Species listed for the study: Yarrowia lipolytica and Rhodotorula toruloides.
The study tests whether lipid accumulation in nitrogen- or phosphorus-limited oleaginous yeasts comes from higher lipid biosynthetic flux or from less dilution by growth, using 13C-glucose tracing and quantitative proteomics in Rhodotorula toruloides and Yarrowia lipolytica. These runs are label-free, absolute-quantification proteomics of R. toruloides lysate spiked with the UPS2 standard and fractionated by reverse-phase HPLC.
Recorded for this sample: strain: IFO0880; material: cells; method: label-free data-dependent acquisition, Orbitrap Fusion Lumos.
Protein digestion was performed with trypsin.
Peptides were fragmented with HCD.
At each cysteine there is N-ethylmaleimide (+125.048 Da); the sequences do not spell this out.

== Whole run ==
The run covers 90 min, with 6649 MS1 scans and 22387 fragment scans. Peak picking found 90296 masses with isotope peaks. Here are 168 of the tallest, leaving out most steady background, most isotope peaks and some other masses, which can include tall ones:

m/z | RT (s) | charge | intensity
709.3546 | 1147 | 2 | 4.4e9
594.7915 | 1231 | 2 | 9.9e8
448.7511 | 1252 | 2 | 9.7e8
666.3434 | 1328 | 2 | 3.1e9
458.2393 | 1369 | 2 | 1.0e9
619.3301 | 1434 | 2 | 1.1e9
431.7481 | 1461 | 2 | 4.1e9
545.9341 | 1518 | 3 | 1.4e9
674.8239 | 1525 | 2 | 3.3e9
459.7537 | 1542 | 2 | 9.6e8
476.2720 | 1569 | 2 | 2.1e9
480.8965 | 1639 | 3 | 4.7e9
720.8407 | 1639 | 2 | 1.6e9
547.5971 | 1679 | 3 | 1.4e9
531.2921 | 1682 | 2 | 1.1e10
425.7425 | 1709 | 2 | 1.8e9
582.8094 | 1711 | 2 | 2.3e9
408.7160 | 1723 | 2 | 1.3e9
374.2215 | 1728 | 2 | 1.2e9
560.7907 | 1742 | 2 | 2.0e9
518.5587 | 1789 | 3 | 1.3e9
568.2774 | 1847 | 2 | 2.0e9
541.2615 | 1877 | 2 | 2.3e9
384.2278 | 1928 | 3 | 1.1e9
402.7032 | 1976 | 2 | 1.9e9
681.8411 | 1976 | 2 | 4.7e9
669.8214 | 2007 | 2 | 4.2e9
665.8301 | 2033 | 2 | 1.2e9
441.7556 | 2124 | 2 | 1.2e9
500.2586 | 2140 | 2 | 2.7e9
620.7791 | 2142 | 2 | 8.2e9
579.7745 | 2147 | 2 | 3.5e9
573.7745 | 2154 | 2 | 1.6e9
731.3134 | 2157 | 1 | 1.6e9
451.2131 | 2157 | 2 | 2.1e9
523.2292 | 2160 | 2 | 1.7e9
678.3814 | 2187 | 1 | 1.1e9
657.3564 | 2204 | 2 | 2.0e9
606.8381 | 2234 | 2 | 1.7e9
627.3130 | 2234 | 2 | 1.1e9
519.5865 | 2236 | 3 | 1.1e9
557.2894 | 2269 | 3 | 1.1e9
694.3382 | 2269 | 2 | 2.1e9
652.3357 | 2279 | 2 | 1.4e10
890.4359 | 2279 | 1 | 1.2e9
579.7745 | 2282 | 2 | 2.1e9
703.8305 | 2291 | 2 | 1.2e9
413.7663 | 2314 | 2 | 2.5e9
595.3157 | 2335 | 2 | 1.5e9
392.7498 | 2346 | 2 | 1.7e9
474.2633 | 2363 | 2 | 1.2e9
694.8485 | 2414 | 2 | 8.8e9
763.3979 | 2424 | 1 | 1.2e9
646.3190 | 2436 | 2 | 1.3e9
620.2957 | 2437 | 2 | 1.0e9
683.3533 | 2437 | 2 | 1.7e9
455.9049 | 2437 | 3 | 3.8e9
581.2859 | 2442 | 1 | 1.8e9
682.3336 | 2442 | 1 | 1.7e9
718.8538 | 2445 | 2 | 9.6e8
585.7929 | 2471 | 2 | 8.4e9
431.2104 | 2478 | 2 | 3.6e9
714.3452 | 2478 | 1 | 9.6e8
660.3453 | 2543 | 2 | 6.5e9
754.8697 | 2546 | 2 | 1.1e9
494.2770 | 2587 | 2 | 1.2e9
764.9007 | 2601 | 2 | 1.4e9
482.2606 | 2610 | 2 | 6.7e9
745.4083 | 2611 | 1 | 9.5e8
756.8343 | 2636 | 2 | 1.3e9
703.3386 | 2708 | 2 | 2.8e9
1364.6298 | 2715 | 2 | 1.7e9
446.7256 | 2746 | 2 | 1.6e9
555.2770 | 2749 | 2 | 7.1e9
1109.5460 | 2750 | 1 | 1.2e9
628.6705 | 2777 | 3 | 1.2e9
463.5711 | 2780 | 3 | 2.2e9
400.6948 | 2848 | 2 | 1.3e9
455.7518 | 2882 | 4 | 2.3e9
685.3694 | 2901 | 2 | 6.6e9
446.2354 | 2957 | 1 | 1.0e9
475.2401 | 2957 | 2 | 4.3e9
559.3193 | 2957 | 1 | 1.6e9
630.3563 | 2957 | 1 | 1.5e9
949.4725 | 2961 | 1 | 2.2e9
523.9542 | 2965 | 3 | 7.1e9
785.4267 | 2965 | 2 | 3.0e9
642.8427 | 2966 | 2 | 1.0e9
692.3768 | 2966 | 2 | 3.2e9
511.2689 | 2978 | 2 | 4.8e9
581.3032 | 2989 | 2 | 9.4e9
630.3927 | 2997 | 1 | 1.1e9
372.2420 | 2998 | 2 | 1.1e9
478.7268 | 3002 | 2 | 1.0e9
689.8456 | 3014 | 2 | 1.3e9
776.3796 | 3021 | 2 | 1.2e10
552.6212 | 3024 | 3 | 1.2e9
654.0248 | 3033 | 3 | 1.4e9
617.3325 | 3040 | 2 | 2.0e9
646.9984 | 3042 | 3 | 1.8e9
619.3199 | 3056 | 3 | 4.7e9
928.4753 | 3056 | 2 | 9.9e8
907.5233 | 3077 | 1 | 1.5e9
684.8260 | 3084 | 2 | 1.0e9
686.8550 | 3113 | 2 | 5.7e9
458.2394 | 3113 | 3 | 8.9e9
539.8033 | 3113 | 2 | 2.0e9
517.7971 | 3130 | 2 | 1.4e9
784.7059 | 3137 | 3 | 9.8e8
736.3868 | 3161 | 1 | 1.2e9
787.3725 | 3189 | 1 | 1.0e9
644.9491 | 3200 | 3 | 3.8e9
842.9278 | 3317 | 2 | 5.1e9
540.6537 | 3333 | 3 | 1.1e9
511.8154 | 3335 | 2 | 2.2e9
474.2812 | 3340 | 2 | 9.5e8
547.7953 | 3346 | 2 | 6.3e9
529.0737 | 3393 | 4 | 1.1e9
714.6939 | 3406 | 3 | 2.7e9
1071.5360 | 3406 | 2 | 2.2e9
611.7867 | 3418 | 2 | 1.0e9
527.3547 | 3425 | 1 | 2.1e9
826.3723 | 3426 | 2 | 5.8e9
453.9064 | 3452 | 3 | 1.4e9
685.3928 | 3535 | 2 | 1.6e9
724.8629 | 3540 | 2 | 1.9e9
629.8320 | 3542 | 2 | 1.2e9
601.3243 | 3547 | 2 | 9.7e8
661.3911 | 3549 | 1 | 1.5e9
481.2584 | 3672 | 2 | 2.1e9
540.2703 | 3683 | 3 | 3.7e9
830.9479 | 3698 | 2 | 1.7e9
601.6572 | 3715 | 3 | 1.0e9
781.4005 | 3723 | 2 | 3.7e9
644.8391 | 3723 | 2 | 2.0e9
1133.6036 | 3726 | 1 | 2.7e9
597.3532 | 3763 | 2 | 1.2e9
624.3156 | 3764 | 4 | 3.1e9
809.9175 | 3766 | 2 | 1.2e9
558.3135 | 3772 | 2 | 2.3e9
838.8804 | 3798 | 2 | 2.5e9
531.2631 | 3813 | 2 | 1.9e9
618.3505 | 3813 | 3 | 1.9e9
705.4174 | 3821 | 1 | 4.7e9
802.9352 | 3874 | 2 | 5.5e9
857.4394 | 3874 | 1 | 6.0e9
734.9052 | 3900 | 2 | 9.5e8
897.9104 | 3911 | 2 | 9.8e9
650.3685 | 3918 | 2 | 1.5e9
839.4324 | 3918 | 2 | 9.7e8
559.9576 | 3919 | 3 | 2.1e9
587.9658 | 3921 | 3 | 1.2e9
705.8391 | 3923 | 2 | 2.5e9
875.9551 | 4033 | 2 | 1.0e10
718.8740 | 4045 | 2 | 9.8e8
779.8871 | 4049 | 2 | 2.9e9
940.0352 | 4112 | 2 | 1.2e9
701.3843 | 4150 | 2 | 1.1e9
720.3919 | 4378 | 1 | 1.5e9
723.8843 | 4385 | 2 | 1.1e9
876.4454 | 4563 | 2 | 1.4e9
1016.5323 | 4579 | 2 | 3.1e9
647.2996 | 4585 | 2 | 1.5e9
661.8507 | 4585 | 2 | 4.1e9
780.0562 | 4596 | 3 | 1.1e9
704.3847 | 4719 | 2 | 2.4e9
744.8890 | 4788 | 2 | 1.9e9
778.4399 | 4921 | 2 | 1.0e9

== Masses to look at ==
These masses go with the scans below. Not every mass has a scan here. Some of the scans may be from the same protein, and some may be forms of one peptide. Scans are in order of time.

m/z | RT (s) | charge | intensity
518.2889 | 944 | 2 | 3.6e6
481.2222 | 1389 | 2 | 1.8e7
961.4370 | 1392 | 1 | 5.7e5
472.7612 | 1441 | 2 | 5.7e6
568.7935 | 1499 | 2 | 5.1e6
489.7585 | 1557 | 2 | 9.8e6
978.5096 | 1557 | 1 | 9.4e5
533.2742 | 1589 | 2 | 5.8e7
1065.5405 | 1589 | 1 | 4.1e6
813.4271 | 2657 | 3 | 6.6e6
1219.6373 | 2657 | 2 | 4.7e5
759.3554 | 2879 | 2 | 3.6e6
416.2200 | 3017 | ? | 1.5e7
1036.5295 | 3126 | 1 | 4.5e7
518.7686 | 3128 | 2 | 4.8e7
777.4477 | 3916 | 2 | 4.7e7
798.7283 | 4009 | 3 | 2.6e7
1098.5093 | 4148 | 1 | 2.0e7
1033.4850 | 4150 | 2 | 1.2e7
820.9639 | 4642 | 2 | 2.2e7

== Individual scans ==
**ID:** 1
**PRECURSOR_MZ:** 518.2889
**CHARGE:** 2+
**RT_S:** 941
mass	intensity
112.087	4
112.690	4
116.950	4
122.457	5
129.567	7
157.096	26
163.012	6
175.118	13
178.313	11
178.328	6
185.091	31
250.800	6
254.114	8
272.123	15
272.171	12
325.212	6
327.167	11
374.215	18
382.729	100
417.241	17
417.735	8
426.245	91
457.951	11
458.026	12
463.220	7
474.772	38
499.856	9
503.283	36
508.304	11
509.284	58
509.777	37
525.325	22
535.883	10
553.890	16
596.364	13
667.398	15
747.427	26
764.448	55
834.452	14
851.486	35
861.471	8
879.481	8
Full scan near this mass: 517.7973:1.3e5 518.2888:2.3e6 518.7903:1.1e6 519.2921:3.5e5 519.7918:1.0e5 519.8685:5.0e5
Ions assigned:
ion	m/z
imm R-NH3	112.087
a(2)+	157.096
y(1)+	175.118
b(2)+	185.091
b(3)-H2O+	254.114
b(3)+	272.123
y(2)+	272.171
SPAA internal	327.167
y(7)-NH3++	374.215
y(7)++	382.729
y(8)-H2O++	417.241
y(8)-NH3++	417.735
y(8)++	426.245
y(9)++	474.772
y(4)-NH3+	508.304
precursor-H2O++	509.284
precursor-NH3++	509.777
y(4)+	525.325
y(5)+	596.364
y(6)+	667.398
y(7)-NH3+	747.427
y(7)+	764.448
y(8)-NH3+	834.452
y(8)+	851.486
b(9)+	861.471
Ranking:
#1 SPSPAAPRPR	0.99
From: CDP-diacylglycerol--inositol 3-phosphatidyltransferase (FGENESH: predicted gene_7.23, A0A0K3CGT7)

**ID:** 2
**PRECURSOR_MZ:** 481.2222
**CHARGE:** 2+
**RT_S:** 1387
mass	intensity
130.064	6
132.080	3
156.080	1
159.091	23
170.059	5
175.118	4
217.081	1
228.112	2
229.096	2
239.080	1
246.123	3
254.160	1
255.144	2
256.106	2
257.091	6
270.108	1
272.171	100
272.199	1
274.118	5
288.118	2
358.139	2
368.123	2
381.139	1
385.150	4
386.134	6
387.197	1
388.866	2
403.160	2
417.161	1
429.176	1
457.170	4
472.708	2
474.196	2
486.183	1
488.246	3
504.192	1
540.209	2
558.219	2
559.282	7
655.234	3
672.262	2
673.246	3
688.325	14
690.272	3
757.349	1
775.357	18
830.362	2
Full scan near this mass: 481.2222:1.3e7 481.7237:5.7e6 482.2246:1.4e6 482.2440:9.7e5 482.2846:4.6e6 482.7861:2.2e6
Ions assigned:
ion	m/z
imm W	159.091
y(1)+	175.118
SE internal	217.081
a(2)+	246.123
y(2)-H2O+	254.160
y(2)-NH3+	255.144
b(2)-H2O+	256.106
SEA-H2O internal	270.108
y(2)+	272.171
b(2)+	274.118
SEA internal	288.118
b(3)-H2O+	385.150
y(3)+	387.197
b(3)+	403.160
EATD internal	417.161
precursor-NH3++	472.708
b(4)+	474.196
y(4)+	488.246
y(5)+	559.282
b(6)-H2O+	672.262
y(6)+	688.325
b(6)+	690.272
y(7)-H2O+	757.349
y(7)+	775.357
Ranking:
#1 WSEATDPR	0.99
From: Pre-mRNA-splicing factor RSE1 (FGENESH: predicted gene_7.187, A0A0K3CL64)

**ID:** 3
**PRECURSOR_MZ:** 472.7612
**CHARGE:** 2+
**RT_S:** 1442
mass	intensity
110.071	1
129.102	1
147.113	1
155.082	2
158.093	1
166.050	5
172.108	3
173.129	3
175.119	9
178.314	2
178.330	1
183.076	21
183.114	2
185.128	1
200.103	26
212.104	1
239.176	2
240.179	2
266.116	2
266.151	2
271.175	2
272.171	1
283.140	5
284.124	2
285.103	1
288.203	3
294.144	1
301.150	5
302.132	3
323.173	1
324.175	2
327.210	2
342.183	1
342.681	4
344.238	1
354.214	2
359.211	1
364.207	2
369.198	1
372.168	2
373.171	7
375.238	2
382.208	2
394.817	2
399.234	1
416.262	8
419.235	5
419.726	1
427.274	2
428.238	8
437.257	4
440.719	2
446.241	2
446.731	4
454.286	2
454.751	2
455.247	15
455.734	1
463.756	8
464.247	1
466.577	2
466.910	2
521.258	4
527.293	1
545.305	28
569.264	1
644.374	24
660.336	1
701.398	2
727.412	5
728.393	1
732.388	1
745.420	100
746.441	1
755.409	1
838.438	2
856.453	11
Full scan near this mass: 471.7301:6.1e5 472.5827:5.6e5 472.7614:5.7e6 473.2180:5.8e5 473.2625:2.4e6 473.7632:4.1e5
Ions assigned:
ion	m/z
y(1)-NH3+	158.093
a(2)+	172.108
y(1)+	175.119
b(2)-NH3+	183.076
b(2)+	200.103
y(2)-NH3+	271.175
b(3)-H2O+	283.140
b(3)-NH3+	284.124
y(2)+	288.203
b(3)+	301.150
y(6)-H2O++	364.207
b(4)-H2O+	382.208
y(3)-NH3+	399.234
y(3)+	416.262
y(7)-H2O++	428.238
precursor-H2O++	463.756
precursor-NH3++	464.247
y(4)-H2O+	527.293
y(4)+	545.305
y(5)+	644.374
y(6)-H2O+	727.412
y(6)-NH3+	728.393
y(6)+	745.420
y(7)-NH3+	856.453
Ranking:
#1 AQTVEQLR	0.99
From: Structural maintenance of chromosomes protein (FGENESH: predicted gene_9.460, A0A0K3CJY7)

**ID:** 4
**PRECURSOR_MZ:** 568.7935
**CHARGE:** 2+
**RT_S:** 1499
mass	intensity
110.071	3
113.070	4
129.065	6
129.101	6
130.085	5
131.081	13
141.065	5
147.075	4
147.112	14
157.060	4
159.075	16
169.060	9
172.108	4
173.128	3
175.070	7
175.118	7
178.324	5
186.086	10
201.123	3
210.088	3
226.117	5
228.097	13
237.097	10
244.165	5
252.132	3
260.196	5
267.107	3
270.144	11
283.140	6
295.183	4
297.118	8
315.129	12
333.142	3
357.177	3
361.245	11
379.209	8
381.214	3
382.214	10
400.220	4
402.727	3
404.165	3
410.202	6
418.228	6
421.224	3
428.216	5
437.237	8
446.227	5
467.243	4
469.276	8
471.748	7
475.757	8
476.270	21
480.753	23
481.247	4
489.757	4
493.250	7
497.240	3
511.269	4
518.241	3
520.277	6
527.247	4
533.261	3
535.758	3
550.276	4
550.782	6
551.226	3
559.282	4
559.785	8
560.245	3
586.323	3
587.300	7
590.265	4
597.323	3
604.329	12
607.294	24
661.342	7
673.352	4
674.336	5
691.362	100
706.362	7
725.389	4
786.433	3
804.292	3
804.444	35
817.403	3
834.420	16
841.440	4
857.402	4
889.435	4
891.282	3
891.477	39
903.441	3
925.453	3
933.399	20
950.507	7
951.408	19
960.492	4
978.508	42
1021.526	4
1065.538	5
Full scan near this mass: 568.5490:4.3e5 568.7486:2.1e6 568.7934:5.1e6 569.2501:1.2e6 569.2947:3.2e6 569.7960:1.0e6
Ions assigned:
ion	m/z
y(1)-H2O+	129.101
y(1)-NH3+	130.085
a(2)+	131.081
b(2)-H2O+	141.065
SS-CO internal	147.075
y(1)+	147.112
SS-H2O internal	157.060
b(2)+	159.075
SL-CO internal	173.128
SS internal	175.070
SL internal	201.123
b(3)-H2O+	228.097
y(2)+	260.196
b(4)-H2O+	315.129
b(4)+	333.142
y(3)+	361.245
y(7)++	402.727
a(5)+	418.228
b(5)-H2O+	428.216
y(8)-H2O++	437.237
b(5)+	446.227
y(4)+	476.270
y(9)-H2O++	480.753
y(9)-NH3++	481.247
y(9)++	489.757
b(6)+	533.261
precursor-H2O++	559.785
y(5)-H2O+	586.323
y(5)-NH3+	587.300
y(5)+	604.329
y(6)-H2O+	673.352
y(6)-NH3+	674.336
y(6)+	691.362
y(7)-H2O+	786.433
y(7)+	804.444
y(8)+	891.477
y(9)-H2O+	960.492
y(9)+	978.508
y(10)+	1065.538
Ranking:
#1 ASSSLSQDTIK	0.99
From: Acyl carrier protein (RHTO0S_08e04808g, A0A061B1B7)

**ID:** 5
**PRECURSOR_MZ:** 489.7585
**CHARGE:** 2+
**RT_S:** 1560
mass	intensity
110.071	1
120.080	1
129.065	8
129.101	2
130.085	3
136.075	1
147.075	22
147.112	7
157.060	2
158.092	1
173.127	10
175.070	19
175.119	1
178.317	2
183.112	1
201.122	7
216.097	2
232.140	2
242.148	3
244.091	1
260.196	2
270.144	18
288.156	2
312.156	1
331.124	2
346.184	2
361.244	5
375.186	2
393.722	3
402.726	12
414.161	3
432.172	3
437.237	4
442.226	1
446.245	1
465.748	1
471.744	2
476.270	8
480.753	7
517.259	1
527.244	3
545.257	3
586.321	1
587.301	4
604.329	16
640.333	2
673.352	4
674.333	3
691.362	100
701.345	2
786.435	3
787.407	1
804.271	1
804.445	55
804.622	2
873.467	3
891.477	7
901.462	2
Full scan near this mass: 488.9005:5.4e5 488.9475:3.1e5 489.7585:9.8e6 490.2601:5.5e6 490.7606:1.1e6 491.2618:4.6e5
Against scan 4, this peptide measures about 158.07 Da lighter. Shared peaks include scan 4's y(2)+, y(3)+, y(4)+, y(5)+, y(6)+, y(7)+, y(7)++ and y(8)+. Moved by the same mass: that scan's b(4)+ to 175.070 (b(2)+ here), b(5)+ to 288.156 (b(3)+ here), b(6)+ to 375.186 (b(4)+ here).
Ions assigned:
ion	m/z
y(1)-H2O+	129.101
y(1)-NH3+	130.085
a(2)+	147.075
y(1)+	147.112
b(2)-H2O+	157.060
SL-CO internal	173.127
b(2)+	175.070
SL-H2O internal	183.112
SL internal	201.122
SQ internal	216.097
QD internal	244.091
y(2)+	260.196
b(3)-H2O+	270.144
b(3)+	288.156
SQD internal	331.124
y(6)++	346.184
y(3)+	361.244
b(4)+	375.186
y(7)-H2O++	393.722
y(7)++	402.726
SQDT internal	432.172
y(8)-H2O++	437.237
y(8)++	446.245
y(4)+	476.270
precursor-H2O++	480.753
y(5)-H2O+	586.321
y(5)-NH3+	587.301
y(5)+	604.329
y(6)-H2O+	673.352
y(6)-NH3+	674.333
y(6)+	691.362
y(7)-H2O+	786.435
y(7)+	804.445
y(8)-H2O+	873.467
y(8)+	891.477
Ranking:
#1 SSLSQDTIK	0.99
From: Acyl carrier protein (RHTO0S_08e04808g, A0A061B1B7)

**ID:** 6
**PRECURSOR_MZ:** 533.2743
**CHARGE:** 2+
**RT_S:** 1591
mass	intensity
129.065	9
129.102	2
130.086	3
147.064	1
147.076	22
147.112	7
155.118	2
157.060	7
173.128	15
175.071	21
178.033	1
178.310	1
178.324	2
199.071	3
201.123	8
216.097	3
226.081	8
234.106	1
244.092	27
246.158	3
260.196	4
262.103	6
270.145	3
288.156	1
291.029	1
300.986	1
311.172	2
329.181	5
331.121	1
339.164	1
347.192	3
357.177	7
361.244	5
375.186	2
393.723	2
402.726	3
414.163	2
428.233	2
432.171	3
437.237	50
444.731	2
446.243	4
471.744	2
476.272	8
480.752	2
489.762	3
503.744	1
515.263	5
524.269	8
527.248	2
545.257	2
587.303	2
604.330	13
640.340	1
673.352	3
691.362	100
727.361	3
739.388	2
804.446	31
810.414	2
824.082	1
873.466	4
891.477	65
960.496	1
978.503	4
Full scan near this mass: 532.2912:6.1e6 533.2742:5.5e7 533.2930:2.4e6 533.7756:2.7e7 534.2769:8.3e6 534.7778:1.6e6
Relative to scan 4, the neutral mass is about 71.04 Da lighter. Recurring here: that scan's y(4)+, y(5)+, y(6)+, y(7)+, y(7)++, y(8)+, y(9)+ and y(9)++. Shifted by that mass: that scan's b(4)+ to 262.103 (b(3)+ here), b(5)+ to 375.186 (b(4)+ here).
Ions assigned:
ion	m/z
y(1)-H2O+	129.102
y(1)-NH3+	130.086
a(2)+	147.076
y(1)+	147.112
b(2)-H2O+	157.060
SL-CO internal	173.128
b(2)+	175.071
SL internal	201.123
SQ internal	216.097
a(3)+	234.106
b(3)-H2O+	244.092
y(2)+	260.196
b(3)+	262.103
SSL-H2O internal	270.145
SSL internal	288.156
LSQ-H2O internal	311.172
LSQ internal	329.181
a(4)+	347.192
b(4)-H2O+	357.177
y(3)+	361.244
b(4)+	375.186
y(7)-H2O++	393.723
y(7)++	402.726
SQDT internal	432.171
y(8)-H2O++	437.237
y(8)++	446.243
y(4)+	476.272
y(9)-H2O++	480.752
y(9)++	489.762
precursor-H2O++	524.269
y(5)-NH3+	587.303
y(5)+	604.330
y(6)-H2O+	673.352
y(6)+	691.362
y(7)+	804.446
y(8)-H2O+	873.466
y(8)+	891.477
y(9)-H2O+	960.496
y(9)+	978.503
Ranking:
#1 SSSLSQDTIK	0.99
From: Acyl carrier protein (RHTO0S_08e04808g, A0A061B1B7)

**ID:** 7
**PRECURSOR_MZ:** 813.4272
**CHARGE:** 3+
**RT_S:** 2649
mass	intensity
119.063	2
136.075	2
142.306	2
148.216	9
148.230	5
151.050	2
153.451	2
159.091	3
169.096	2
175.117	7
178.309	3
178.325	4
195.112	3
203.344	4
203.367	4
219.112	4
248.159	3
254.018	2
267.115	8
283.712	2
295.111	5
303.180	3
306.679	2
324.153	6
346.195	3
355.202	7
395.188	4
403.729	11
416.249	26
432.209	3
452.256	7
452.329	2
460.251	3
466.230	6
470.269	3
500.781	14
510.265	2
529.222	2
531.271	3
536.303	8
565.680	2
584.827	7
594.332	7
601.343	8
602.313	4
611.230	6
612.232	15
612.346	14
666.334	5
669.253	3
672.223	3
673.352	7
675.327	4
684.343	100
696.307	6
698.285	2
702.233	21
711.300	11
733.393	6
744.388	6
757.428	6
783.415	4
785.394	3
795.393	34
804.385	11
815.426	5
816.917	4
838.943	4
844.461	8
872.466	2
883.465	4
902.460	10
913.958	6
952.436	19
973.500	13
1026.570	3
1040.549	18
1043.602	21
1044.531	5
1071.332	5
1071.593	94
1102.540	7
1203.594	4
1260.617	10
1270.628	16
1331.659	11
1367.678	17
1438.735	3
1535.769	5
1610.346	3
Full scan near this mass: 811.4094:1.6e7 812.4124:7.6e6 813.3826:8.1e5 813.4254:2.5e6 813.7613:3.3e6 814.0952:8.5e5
Ions assigned:
ion	m/z
PA internal	169.096
PP internal	195.112
y(2)+	248.159
b(6)++	306.679
PPE internal	324.153
b(7)-H2O++	346.195
b(7)++	355.202
b(8)++	403.729
y(4)+	416.249
b(9)++	452.256
PPEAA internal	466.230
b(10)++	500.781
y(5)+	531.271
b(11)++	536.303
b(12)++	584.827
b(6)-H2O+	594.332
y(6)+	602.313
b(6)+	612.346
y(7)+	673.352
y(15)++	684.343
b(15)++	733.393
y(8)+	744.388
y(9)+	815.426
y(18)++	816.917
b(18)-H2O++	838.943
b(19)++	883.465
y(10)+	902.460
y(11)+	973.500
a(11)+	1043.602
y(12)+	1044.531
b(11)+	1071.593
y(14)+	1270.628
y(15)+	1367.678
y(17)+	1535.769
Ranking:
#1 RPLSASPPPPAPPEAASAAAADPATK	0.99
From: Large ribosomal subunit protein eL42 (FGENESH: predicted gene_12.275, A0A0K3CKR0)

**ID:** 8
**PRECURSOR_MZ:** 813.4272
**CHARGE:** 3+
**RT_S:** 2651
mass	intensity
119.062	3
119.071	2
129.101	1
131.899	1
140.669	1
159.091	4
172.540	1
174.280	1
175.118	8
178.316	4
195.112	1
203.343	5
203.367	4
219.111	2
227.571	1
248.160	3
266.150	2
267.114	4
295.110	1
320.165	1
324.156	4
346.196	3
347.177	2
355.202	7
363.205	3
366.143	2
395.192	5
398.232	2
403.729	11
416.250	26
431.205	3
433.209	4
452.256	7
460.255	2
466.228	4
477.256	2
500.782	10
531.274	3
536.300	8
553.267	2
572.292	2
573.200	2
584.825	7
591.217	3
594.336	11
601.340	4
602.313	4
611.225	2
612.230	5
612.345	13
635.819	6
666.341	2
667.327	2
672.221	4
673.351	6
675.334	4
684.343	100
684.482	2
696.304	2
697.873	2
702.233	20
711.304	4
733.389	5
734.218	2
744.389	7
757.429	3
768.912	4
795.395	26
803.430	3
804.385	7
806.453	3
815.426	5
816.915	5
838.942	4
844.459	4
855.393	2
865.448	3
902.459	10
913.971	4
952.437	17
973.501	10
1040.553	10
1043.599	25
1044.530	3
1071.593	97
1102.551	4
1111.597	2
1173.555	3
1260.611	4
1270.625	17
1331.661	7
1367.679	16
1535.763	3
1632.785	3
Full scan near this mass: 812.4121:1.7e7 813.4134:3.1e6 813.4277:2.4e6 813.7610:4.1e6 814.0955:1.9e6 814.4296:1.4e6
Same precursor as scan 7 and at about the same time. The peaks in common include that scan's y(10)+, y(11)+, y(12)+, y(14)+, y(15)+, y(15)++, y(17)+ and y(18)++.
Ions assigned:
ion	m/z
b(2)-NH3++	119.071
y(1)-H2O+	129.101
b(3)-H2O++	175.118
PP internal	195.112
y(2)+	248.160
PPA internal	266.150
PPE internal	324.156
b(7)-H2O++	346.196
b(7)++	355.202
PPPA internal	363.205
APPE internal	395.192
b(8)++	403.729
y(4)+	416.250
b(9)++	452.256
PPPPA internal	460.255
PPEAA internal	466.228
b(10)++	500.782
y(5)+	531.274
b(11)++	536.300
b(12)++	584.825
b(6)-H2O+	594.336
y(6)+	602.313
b(6)+	612.345
y(14)++	635.819
y(7)+	673.351
y(15)-H2O++	675.334
y(15)++	684.343
b(14)++	697.873
b(15)++	733.389
y(8)+	744.389
b(16)++	768.912
b(8)+	806.453
y(9)+	815.426
y(18)++	816.915
b(18)-H2O++	838.942
y(19)++	865.448
y(10)+	902.459
y(20)++	913.971
y(11)+	973.501
a(11)+	1043.599
y(12)+	1044.530
b(11)+	1071.593
y(14)+	1270.625
y(15)+	1367.679
y(17)+	1535.763
Ranking:
#1 RPLSASPPPPAPPEAASAAAADPATK	0.99
From: Large ribosomal subunit protein eL42 (FGENESH: predicted gene_12.275, A0A0K3CKR0)

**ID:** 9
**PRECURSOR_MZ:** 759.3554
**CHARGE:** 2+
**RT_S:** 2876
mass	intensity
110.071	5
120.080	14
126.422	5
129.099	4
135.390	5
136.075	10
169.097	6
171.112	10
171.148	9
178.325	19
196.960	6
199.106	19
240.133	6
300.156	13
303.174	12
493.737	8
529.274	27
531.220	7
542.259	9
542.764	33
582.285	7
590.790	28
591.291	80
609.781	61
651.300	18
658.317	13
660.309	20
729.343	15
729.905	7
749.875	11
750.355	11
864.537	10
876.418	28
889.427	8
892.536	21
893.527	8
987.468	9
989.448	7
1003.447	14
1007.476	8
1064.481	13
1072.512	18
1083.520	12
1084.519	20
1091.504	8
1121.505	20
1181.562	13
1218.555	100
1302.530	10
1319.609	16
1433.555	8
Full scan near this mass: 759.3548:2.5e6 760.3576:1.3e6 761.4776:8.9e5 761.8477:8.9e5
Ions assigned:
ion	m/z
imm F	120.080
a(2)+	171.112
b(2)+	199.106
b(3)+	300.156
y(2)+	303.174
y(4)+	529.274
y(11)++	609.781
y(12)-H2O++	651.300
y(5)+	658.317
y(12)++	660.309
y(6)+	729.343
precursor-H2O++	750.355
y(7)+	876.418
b(10)+	989.448
y(8)+	1007.476
y(9)+	1064.481
y(10)+	1121.505
y(11)+	1218.555
y(12)+	1319.609
Ranking:
#1 TPTPGGMFAEPEQR	0.99
From: FGENESH: predicted gene_9.364 protein (FGENESH: predicted gene_9.364, A0A0K3CKD7)

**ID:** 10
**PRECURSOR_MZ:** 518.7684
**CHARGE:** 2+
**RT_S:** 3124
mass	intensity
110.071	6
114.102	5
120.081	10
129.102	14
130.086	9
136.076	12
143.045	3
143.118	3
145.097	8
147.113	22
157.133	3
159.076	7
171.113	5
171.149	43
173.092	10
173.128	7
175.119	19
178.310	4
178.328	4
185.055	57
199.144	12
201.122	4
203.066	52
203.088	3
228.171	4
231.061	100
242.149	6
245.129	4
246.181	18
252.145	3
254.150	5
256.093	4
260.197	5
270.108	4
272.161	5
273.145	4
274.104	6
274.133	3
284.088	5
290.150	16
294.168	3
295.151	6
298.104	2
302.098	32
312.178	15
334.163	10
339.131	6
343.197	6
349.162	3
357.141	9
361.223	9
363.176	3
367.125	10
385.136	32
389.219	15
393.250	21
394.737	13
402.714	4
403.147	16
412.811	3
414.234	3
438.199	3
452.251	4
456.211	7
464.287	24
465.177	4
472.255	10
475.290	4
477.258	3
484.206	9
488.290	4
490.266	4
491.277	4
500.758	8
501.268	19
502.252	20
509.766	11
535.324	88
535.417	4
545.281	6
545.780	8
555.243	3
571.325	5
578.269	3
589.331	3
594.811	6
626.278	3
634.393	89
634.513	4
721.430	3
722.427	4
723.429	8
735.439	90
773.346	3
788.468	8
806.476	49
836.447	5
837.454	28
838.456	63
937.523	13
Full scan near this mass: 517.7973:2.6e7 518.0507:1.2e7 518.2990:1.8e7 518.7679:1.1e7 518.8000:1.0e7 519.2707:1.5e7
Ions assigned:
ion	m/z
imm F	120.081
y(1)-H2O+	129.102
y(1)-NH3+	130.086
VA-CO internal	143.118
AT-CO internal	145.097
y(1)+	147.113
VA internal	171.113
AT internal	173.092
TV-CO internal	173.128
TV internal	201.122
a(2)+	203.066
y(2)-H2O+	228.171
b(2)+	231.061
VAA internal	242.149
y(2)+	246.181
ATV-H2O internal	254.150
ATV internal	272.161
a(3)+	274.104
b(3)-H2O+	284.088
AAF internal	290.150
b(3)+	302.098
ATVA internal	343.197
b(4)-H2O+	385.136
VAAF internal	389.219
y(3)+	393.250
y(8)-H2O++	394.737
b(4)+	403.147
y(9)-H2O++	452.251
y(4)+	464.287
b(5)-H2O+	484.206
precursor-H2O++	509.766
y(5)+	535.324
b(6)-H2O+	555.243
b(7)-H2O+	626.278
y(6)+	634.393
y(7)+	735.439
b(8)-H2O+	773.346
y(8)-H2O+	788.468
y(8)+	806.476
Ranking:
#1 DDATVAAFVK	0.99
From: Structural maintenance of chromosomes protein (FGENESH: predicted gene_9.460, A0A0K3CJY7)

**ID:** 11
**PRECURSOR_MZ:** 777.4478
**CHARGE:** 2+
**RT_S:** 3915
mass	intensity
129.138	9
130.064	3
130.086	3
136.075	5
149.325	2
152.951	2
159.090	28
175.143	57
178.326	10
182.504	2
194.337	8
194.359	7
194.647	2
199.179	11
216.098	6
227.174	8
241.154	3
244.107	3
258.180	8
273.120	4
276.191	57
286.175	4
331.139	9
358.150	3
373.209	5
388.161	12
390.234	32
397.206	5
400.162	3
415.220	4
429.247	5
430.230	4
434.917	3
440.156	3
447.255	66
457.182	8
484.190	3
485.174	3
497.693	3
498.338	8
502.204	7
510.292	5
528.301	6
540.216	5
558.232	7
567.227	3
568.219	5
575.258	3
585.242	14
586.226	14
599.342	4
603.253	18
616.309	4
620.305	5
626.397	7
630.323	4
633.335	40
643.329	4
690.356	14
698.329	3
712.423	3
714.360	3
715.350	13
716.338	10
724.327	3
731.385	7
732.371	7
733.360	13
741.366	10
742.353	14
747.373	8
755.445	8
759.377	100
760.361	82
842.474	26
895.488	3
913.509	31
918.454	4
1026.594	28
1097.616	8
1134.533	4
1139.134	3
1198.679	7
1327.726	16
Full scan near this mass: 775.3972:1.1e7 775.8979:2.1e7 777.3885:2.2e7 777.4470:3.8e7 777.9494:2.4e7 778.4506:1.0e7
Ions assigned:
ion	m/z
a(2)+	199.179
b(2)+	227.174
y(4)+	498.338
b(5)-H2O+	510.292
b(5)+	528.301
y(5)+	626.397
b(7)+	712.423
y(6)+	755.445
y(7)+	842.474
y(8)-H2O+	895.488
y(8)+	913.509
y(9)+	1026.594
y(10)+	1097.616
y(11)+	1198.679
y(12)+	1327.726
Ranking:
#1 IIETALASEQPILR	0.99
From: orotate phosphoribosyltransferase (FGENESH: predicted gene_13.243, A0A0K3CPC3)

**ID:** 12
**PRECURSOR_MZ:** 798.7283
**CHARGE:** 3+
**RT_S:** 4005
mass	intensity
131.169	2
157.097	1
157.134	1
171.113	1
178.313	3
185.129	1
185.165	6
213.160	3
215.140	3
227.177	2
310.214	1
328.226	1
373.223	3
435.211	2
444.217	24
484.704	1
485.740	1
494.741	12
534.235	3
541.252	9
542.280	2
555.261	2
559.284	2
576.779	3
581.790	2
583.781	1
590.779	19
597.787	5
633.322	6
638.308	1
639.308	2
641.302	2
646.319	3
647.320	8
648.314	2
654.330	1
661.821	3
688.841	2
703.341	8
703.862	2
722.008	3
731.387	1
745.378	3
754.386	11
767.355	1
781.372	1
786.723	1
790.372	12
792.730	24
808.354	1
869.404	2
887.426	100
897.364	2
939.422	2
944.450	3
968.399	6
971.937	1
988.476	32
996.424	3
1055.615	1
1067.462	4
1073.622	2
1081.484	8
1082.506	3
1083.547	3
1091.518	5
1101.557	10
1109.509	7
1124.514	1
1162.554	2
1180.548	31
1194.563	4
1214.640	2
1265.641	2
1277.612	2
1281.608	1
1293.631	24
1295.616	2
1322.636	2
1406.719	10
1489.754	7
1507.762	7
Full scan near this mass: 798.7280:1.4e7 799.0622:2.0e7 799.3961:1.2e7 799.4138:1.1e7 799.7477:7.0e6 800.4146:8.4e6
Ions assigned:
ion	m/z
VG internal	157.097
LA-CO internal	157.134
GL internal	171.113
LA internal	185.129
a(2)+	185.165
b(2)+	213.160
LT internal	215.140
LL internal	227.177
LLT-H2O internal	310.214
LLT internal	328.226
y(3)+	373.223
y(9)-H2O++	435.211
y(9)++	444.217
y(10)-H2O++	485.740
y(10)++	494.741
y(11)-H2O++	542.280
b(11)++	555.261
y(5)+	559.284
b(12)++	590.779
y(6)+	646.319
b(13)++	647.320
y(7)+	703.341
b(14)++	703.862
b(15)-H2O++	745.378
b(15)++	754.386
b(7)+	767.355
y(8)+	790.372
precursor-H2O+++	792.730
y(9)+	887.426
y(10)+	988.476
b(10)+	996.424
y(22)-H2O++	1082.506
y(11)-H2O+	1083.547
y(22)++	1091.518
y(11)+	1101.557
b(11)+	1109.509
b(12)+	1180.548
y(12)+	1214.640
a(13)+	1265.641
b(13)+	1293.631
b(14)+	1406.719
b(15)-H2O+	1489.754
b(15)+	1507.762
Ranking:
#1 IVGMNDHGDGLALLTPSGSDAPTR	0.99
From: Large ribosomal subunit protein eL42 (FGENESH: predicted gene_12.275, A0A0K3CKR0)

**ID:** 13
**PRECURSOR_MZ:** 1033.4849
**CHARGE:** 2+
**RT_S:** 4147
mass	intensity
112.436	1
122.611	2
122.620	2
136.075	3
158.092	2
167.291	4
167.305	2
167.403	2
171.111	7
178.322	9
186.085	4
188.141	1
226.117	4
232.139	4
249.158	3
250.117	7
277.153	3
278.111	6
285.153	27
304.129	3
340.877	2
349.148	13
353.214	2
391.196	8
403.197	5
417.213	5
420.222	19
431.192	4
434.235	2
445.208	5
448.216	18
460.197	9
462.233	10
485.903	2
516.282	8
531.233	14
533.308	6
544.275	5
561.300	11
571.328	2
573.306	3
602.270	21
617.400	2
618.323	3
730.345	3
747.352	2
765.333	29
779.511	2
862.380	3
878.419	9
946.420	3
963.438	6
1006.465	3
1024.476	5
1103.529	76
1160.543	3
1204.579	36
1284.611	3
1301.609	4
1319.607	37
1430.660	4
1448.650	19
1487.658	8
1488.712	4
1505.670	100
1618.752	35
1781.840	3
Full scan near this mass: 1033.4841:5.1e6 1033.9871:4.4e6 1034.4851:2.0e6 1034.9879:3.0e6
Ions assigned:
ion	m/z
imm Y	136.075
y(1)-NH3+	158.092
b(2)+	171.111
AN internal	186.085
PQ internal	226.117
y(2)+	232.139
YL-CO internal	249.158
NY-CO internal	250.117
YL internal	277.153
NY internal	278.111
b(3)+	285.153
ANY internal	349.148
NYL internal	391.196
a(4)+	420.222
b(4)-NH3+	431.192
b(4)+	448.216
y(3)+	460.197
ANYL internal	462.233
y(4)+	531.233
a(5)+	533.308
b(5)-NH3+	544.275
b(5)+	561.300
y(5)+	602.270
b(6)+	618.323
b(7)-NH3+	730.345
y(6)+	765.333
b(8)+	862.380
y(7)+	878.419
b(9)-NH3+	946.420
b(9)+	963.438
y(8)+	1006.465
precursor-H2O++	1024.476
y(9)+	1103.529
y(10)+	1204.579
b(12)-NH3+	1284.611
y(11)-H2O+	1301.609
y(11)+	1319.607
y(12)+	1448.650
y(13)-H2O+	1487.658
y(13)+	1505.670
y(14)+	1618.752
y(15)+	1781.840
Ranking:
#1 VANYLGEDTPQIYAACGR	0.99
From: Pre-mRNA-splicing factor RSE1 (FGENESH: predicted gene_7.187, A0A0K3CL64)

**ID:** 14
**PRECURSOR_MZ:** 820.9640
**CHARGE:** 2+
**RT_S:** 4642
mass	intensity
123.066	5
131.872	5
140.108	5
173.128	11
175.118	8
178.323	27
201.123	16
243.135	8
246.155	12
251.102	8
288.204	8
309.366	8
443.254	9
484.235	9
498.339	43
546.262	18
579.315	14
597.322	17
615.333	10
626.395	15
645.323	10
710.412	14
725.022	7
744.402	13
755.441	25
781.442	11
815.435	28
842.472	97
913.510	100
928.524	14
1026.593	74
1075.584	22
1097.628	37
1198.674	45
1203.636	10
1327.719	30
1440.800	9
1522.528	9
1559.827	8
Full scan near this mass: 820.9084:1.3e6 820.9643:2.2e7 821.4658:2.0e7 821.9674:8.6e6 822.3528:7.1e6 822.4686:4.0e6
Compared with scan 11, the neutral mass is about 87.03 Da heavier. Recurring here: that scan's y(5)+, y(6)+, y(7)+, y(8)+, y(9)+, y(10)+, y(11)+ and y(12)+. Shifted by that mass: scan 11's b(5)+ to 615.333 (b(6)+ here).
Ions assigned:
ion	m/z
a(2)+	173.128
y(1)+	175.118
b(2)+	201.123
IE internal	243.135
y(2)+	288.204
b(4)+	443.254
y(4)+	498.339
b(6)-H2O+	597.322
b(6)+	615.333
y(5)+	626.395
b(7)-H2O+	710.412
y(6)+	755.441
b(8)-H2O+	781.442
y(7)+	842.472
y(8)+	913.510
y(9)+	1026.593
y(10)+	1097.628
y(11)+	1198.674
y(12)+	1327.719
y(13)+	1440.800
Ranking:
#1 SIIETALASEQPILR	0.99
From: orotate phosphoribosyltransferase (FGENESH: predicted gene_13.243, A0A0K3CPC3)

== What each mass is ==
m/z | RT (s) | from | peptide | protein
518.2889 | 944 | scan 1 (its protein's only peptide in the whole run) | SPSPAAPRPR | CDP-diacylglycerol--inositol 3-phosphatidyltransferase (A0A0K3CGT7) (rests on one peptide)
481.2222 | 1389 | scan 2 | WSEATDPR | Pre-mRNA-splicing factor RSE1 (A0A0K3CL64)
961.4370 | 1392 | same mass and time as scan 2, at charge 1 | WSEATDPR | Pre-mRNA-splicing factor RSE1 (A0A0K3CL64)
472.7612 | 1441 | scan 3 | AQTVEQLR | Structural maintenance of chromosomes protein (A0A0K3CJY7)
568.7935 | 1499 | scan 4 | ASSSLSQDTIK | Acyl carrier protein (A0A061B1B7)
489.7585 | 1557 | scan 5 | SSLSQDTIK | Acyl carrier protein (A0A061B1B7)
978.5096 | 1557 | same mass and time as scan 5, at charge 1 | SSLSQDTIK | Acyl carrier protein (A0A061B1B7)
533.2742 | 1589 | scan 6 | SSSLSQDTIK | Acyl carrier protein (A0A061B1B7)
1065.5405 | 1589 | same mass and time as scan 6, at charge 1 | SSSLSQDTIK | Acyl carrier protein (A0A061B1B7)
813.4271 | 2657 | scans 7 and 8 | RPLSASPPPPAPPEAASAAAADPATK | Large ribosomal subunit protein eL42 (A0A0K3CKR0)
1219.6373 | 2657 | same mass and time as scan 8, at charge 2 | RPLSASPPPPAPPEAASAAAADPATK | Large ribosomal subunit protein eL42 (A0A0K3CKR0)
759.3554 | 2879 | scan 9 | TPTPGGMFAEPEQR | FGENESH: predicted gene_9.364 protein (A0A0K3CKD7)
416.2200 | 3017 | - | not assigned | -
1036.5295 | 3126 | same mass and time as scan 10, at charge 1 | DDATVAAFVK | Structural maintenance of chromosomes protein (A0A0K3CJY7)
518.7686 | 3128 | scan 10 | DDATVAAFVK | Structural maintenance of chromosomes protein (A0A0K3CJY7)
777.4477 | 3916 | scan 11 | IIETALASEQPILR | orotate phosphoribosyltransferase (A0A0K3CPC3)
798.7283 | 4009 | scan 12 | IVGMNDHGDGLALLTPSGSDAPTR | Large ribosomal subunit protein eL42 (A0A0K3CKR0)
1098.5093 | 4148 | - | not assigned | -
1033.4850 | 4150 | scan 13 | VANYLGEDTPQIYAACGR | Pre-mRNA-splicing factor RSE1 (A0A0K3CL64)
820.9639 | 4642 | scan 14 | SIIETALASEQPILR | orotate phosphoribosyltransferase (A0A0K3CPC3)

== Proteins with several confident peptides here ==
- Scans 2 and 13: 2 peptides of Pre-mRNA-splicing factor RSE1 (FGENESH: predicted gene_7.187, A0A0K3CL64). These scans cover residues 226-233 and 426-443 of its 1212 residues.
- Scans 3 and 10: 2 peptides of Structural maintenance of chromosomes protein (FGENESH: predicted gene_9.460, A0A0K3CJY7). These scans cover residues 488-495 and 560-569 of its 1205 residues.
- Scans 4, 5 and 6: 3 peptides of Acyl carrier protein (RHTO0S_08e04808g, A0A061B1B7). These scans cover residues 36-46 of its 121 residues.
- Scans 7, 8 and 12: 2 peptides of Large ribosomal subunit protein eL42 (FGENESH: predicted gene_12.275, A0A0K3CKR0). These scans cover residues 185-210 and 323-346 of its 798 residues.
- Scans 11 and 14: 2 peptides of orotate phosphoribosyltransferase (FGENESH: predicted gene_13.243, A0A0K3CPC3). These scans cover residues 9-23 of its 285 residues.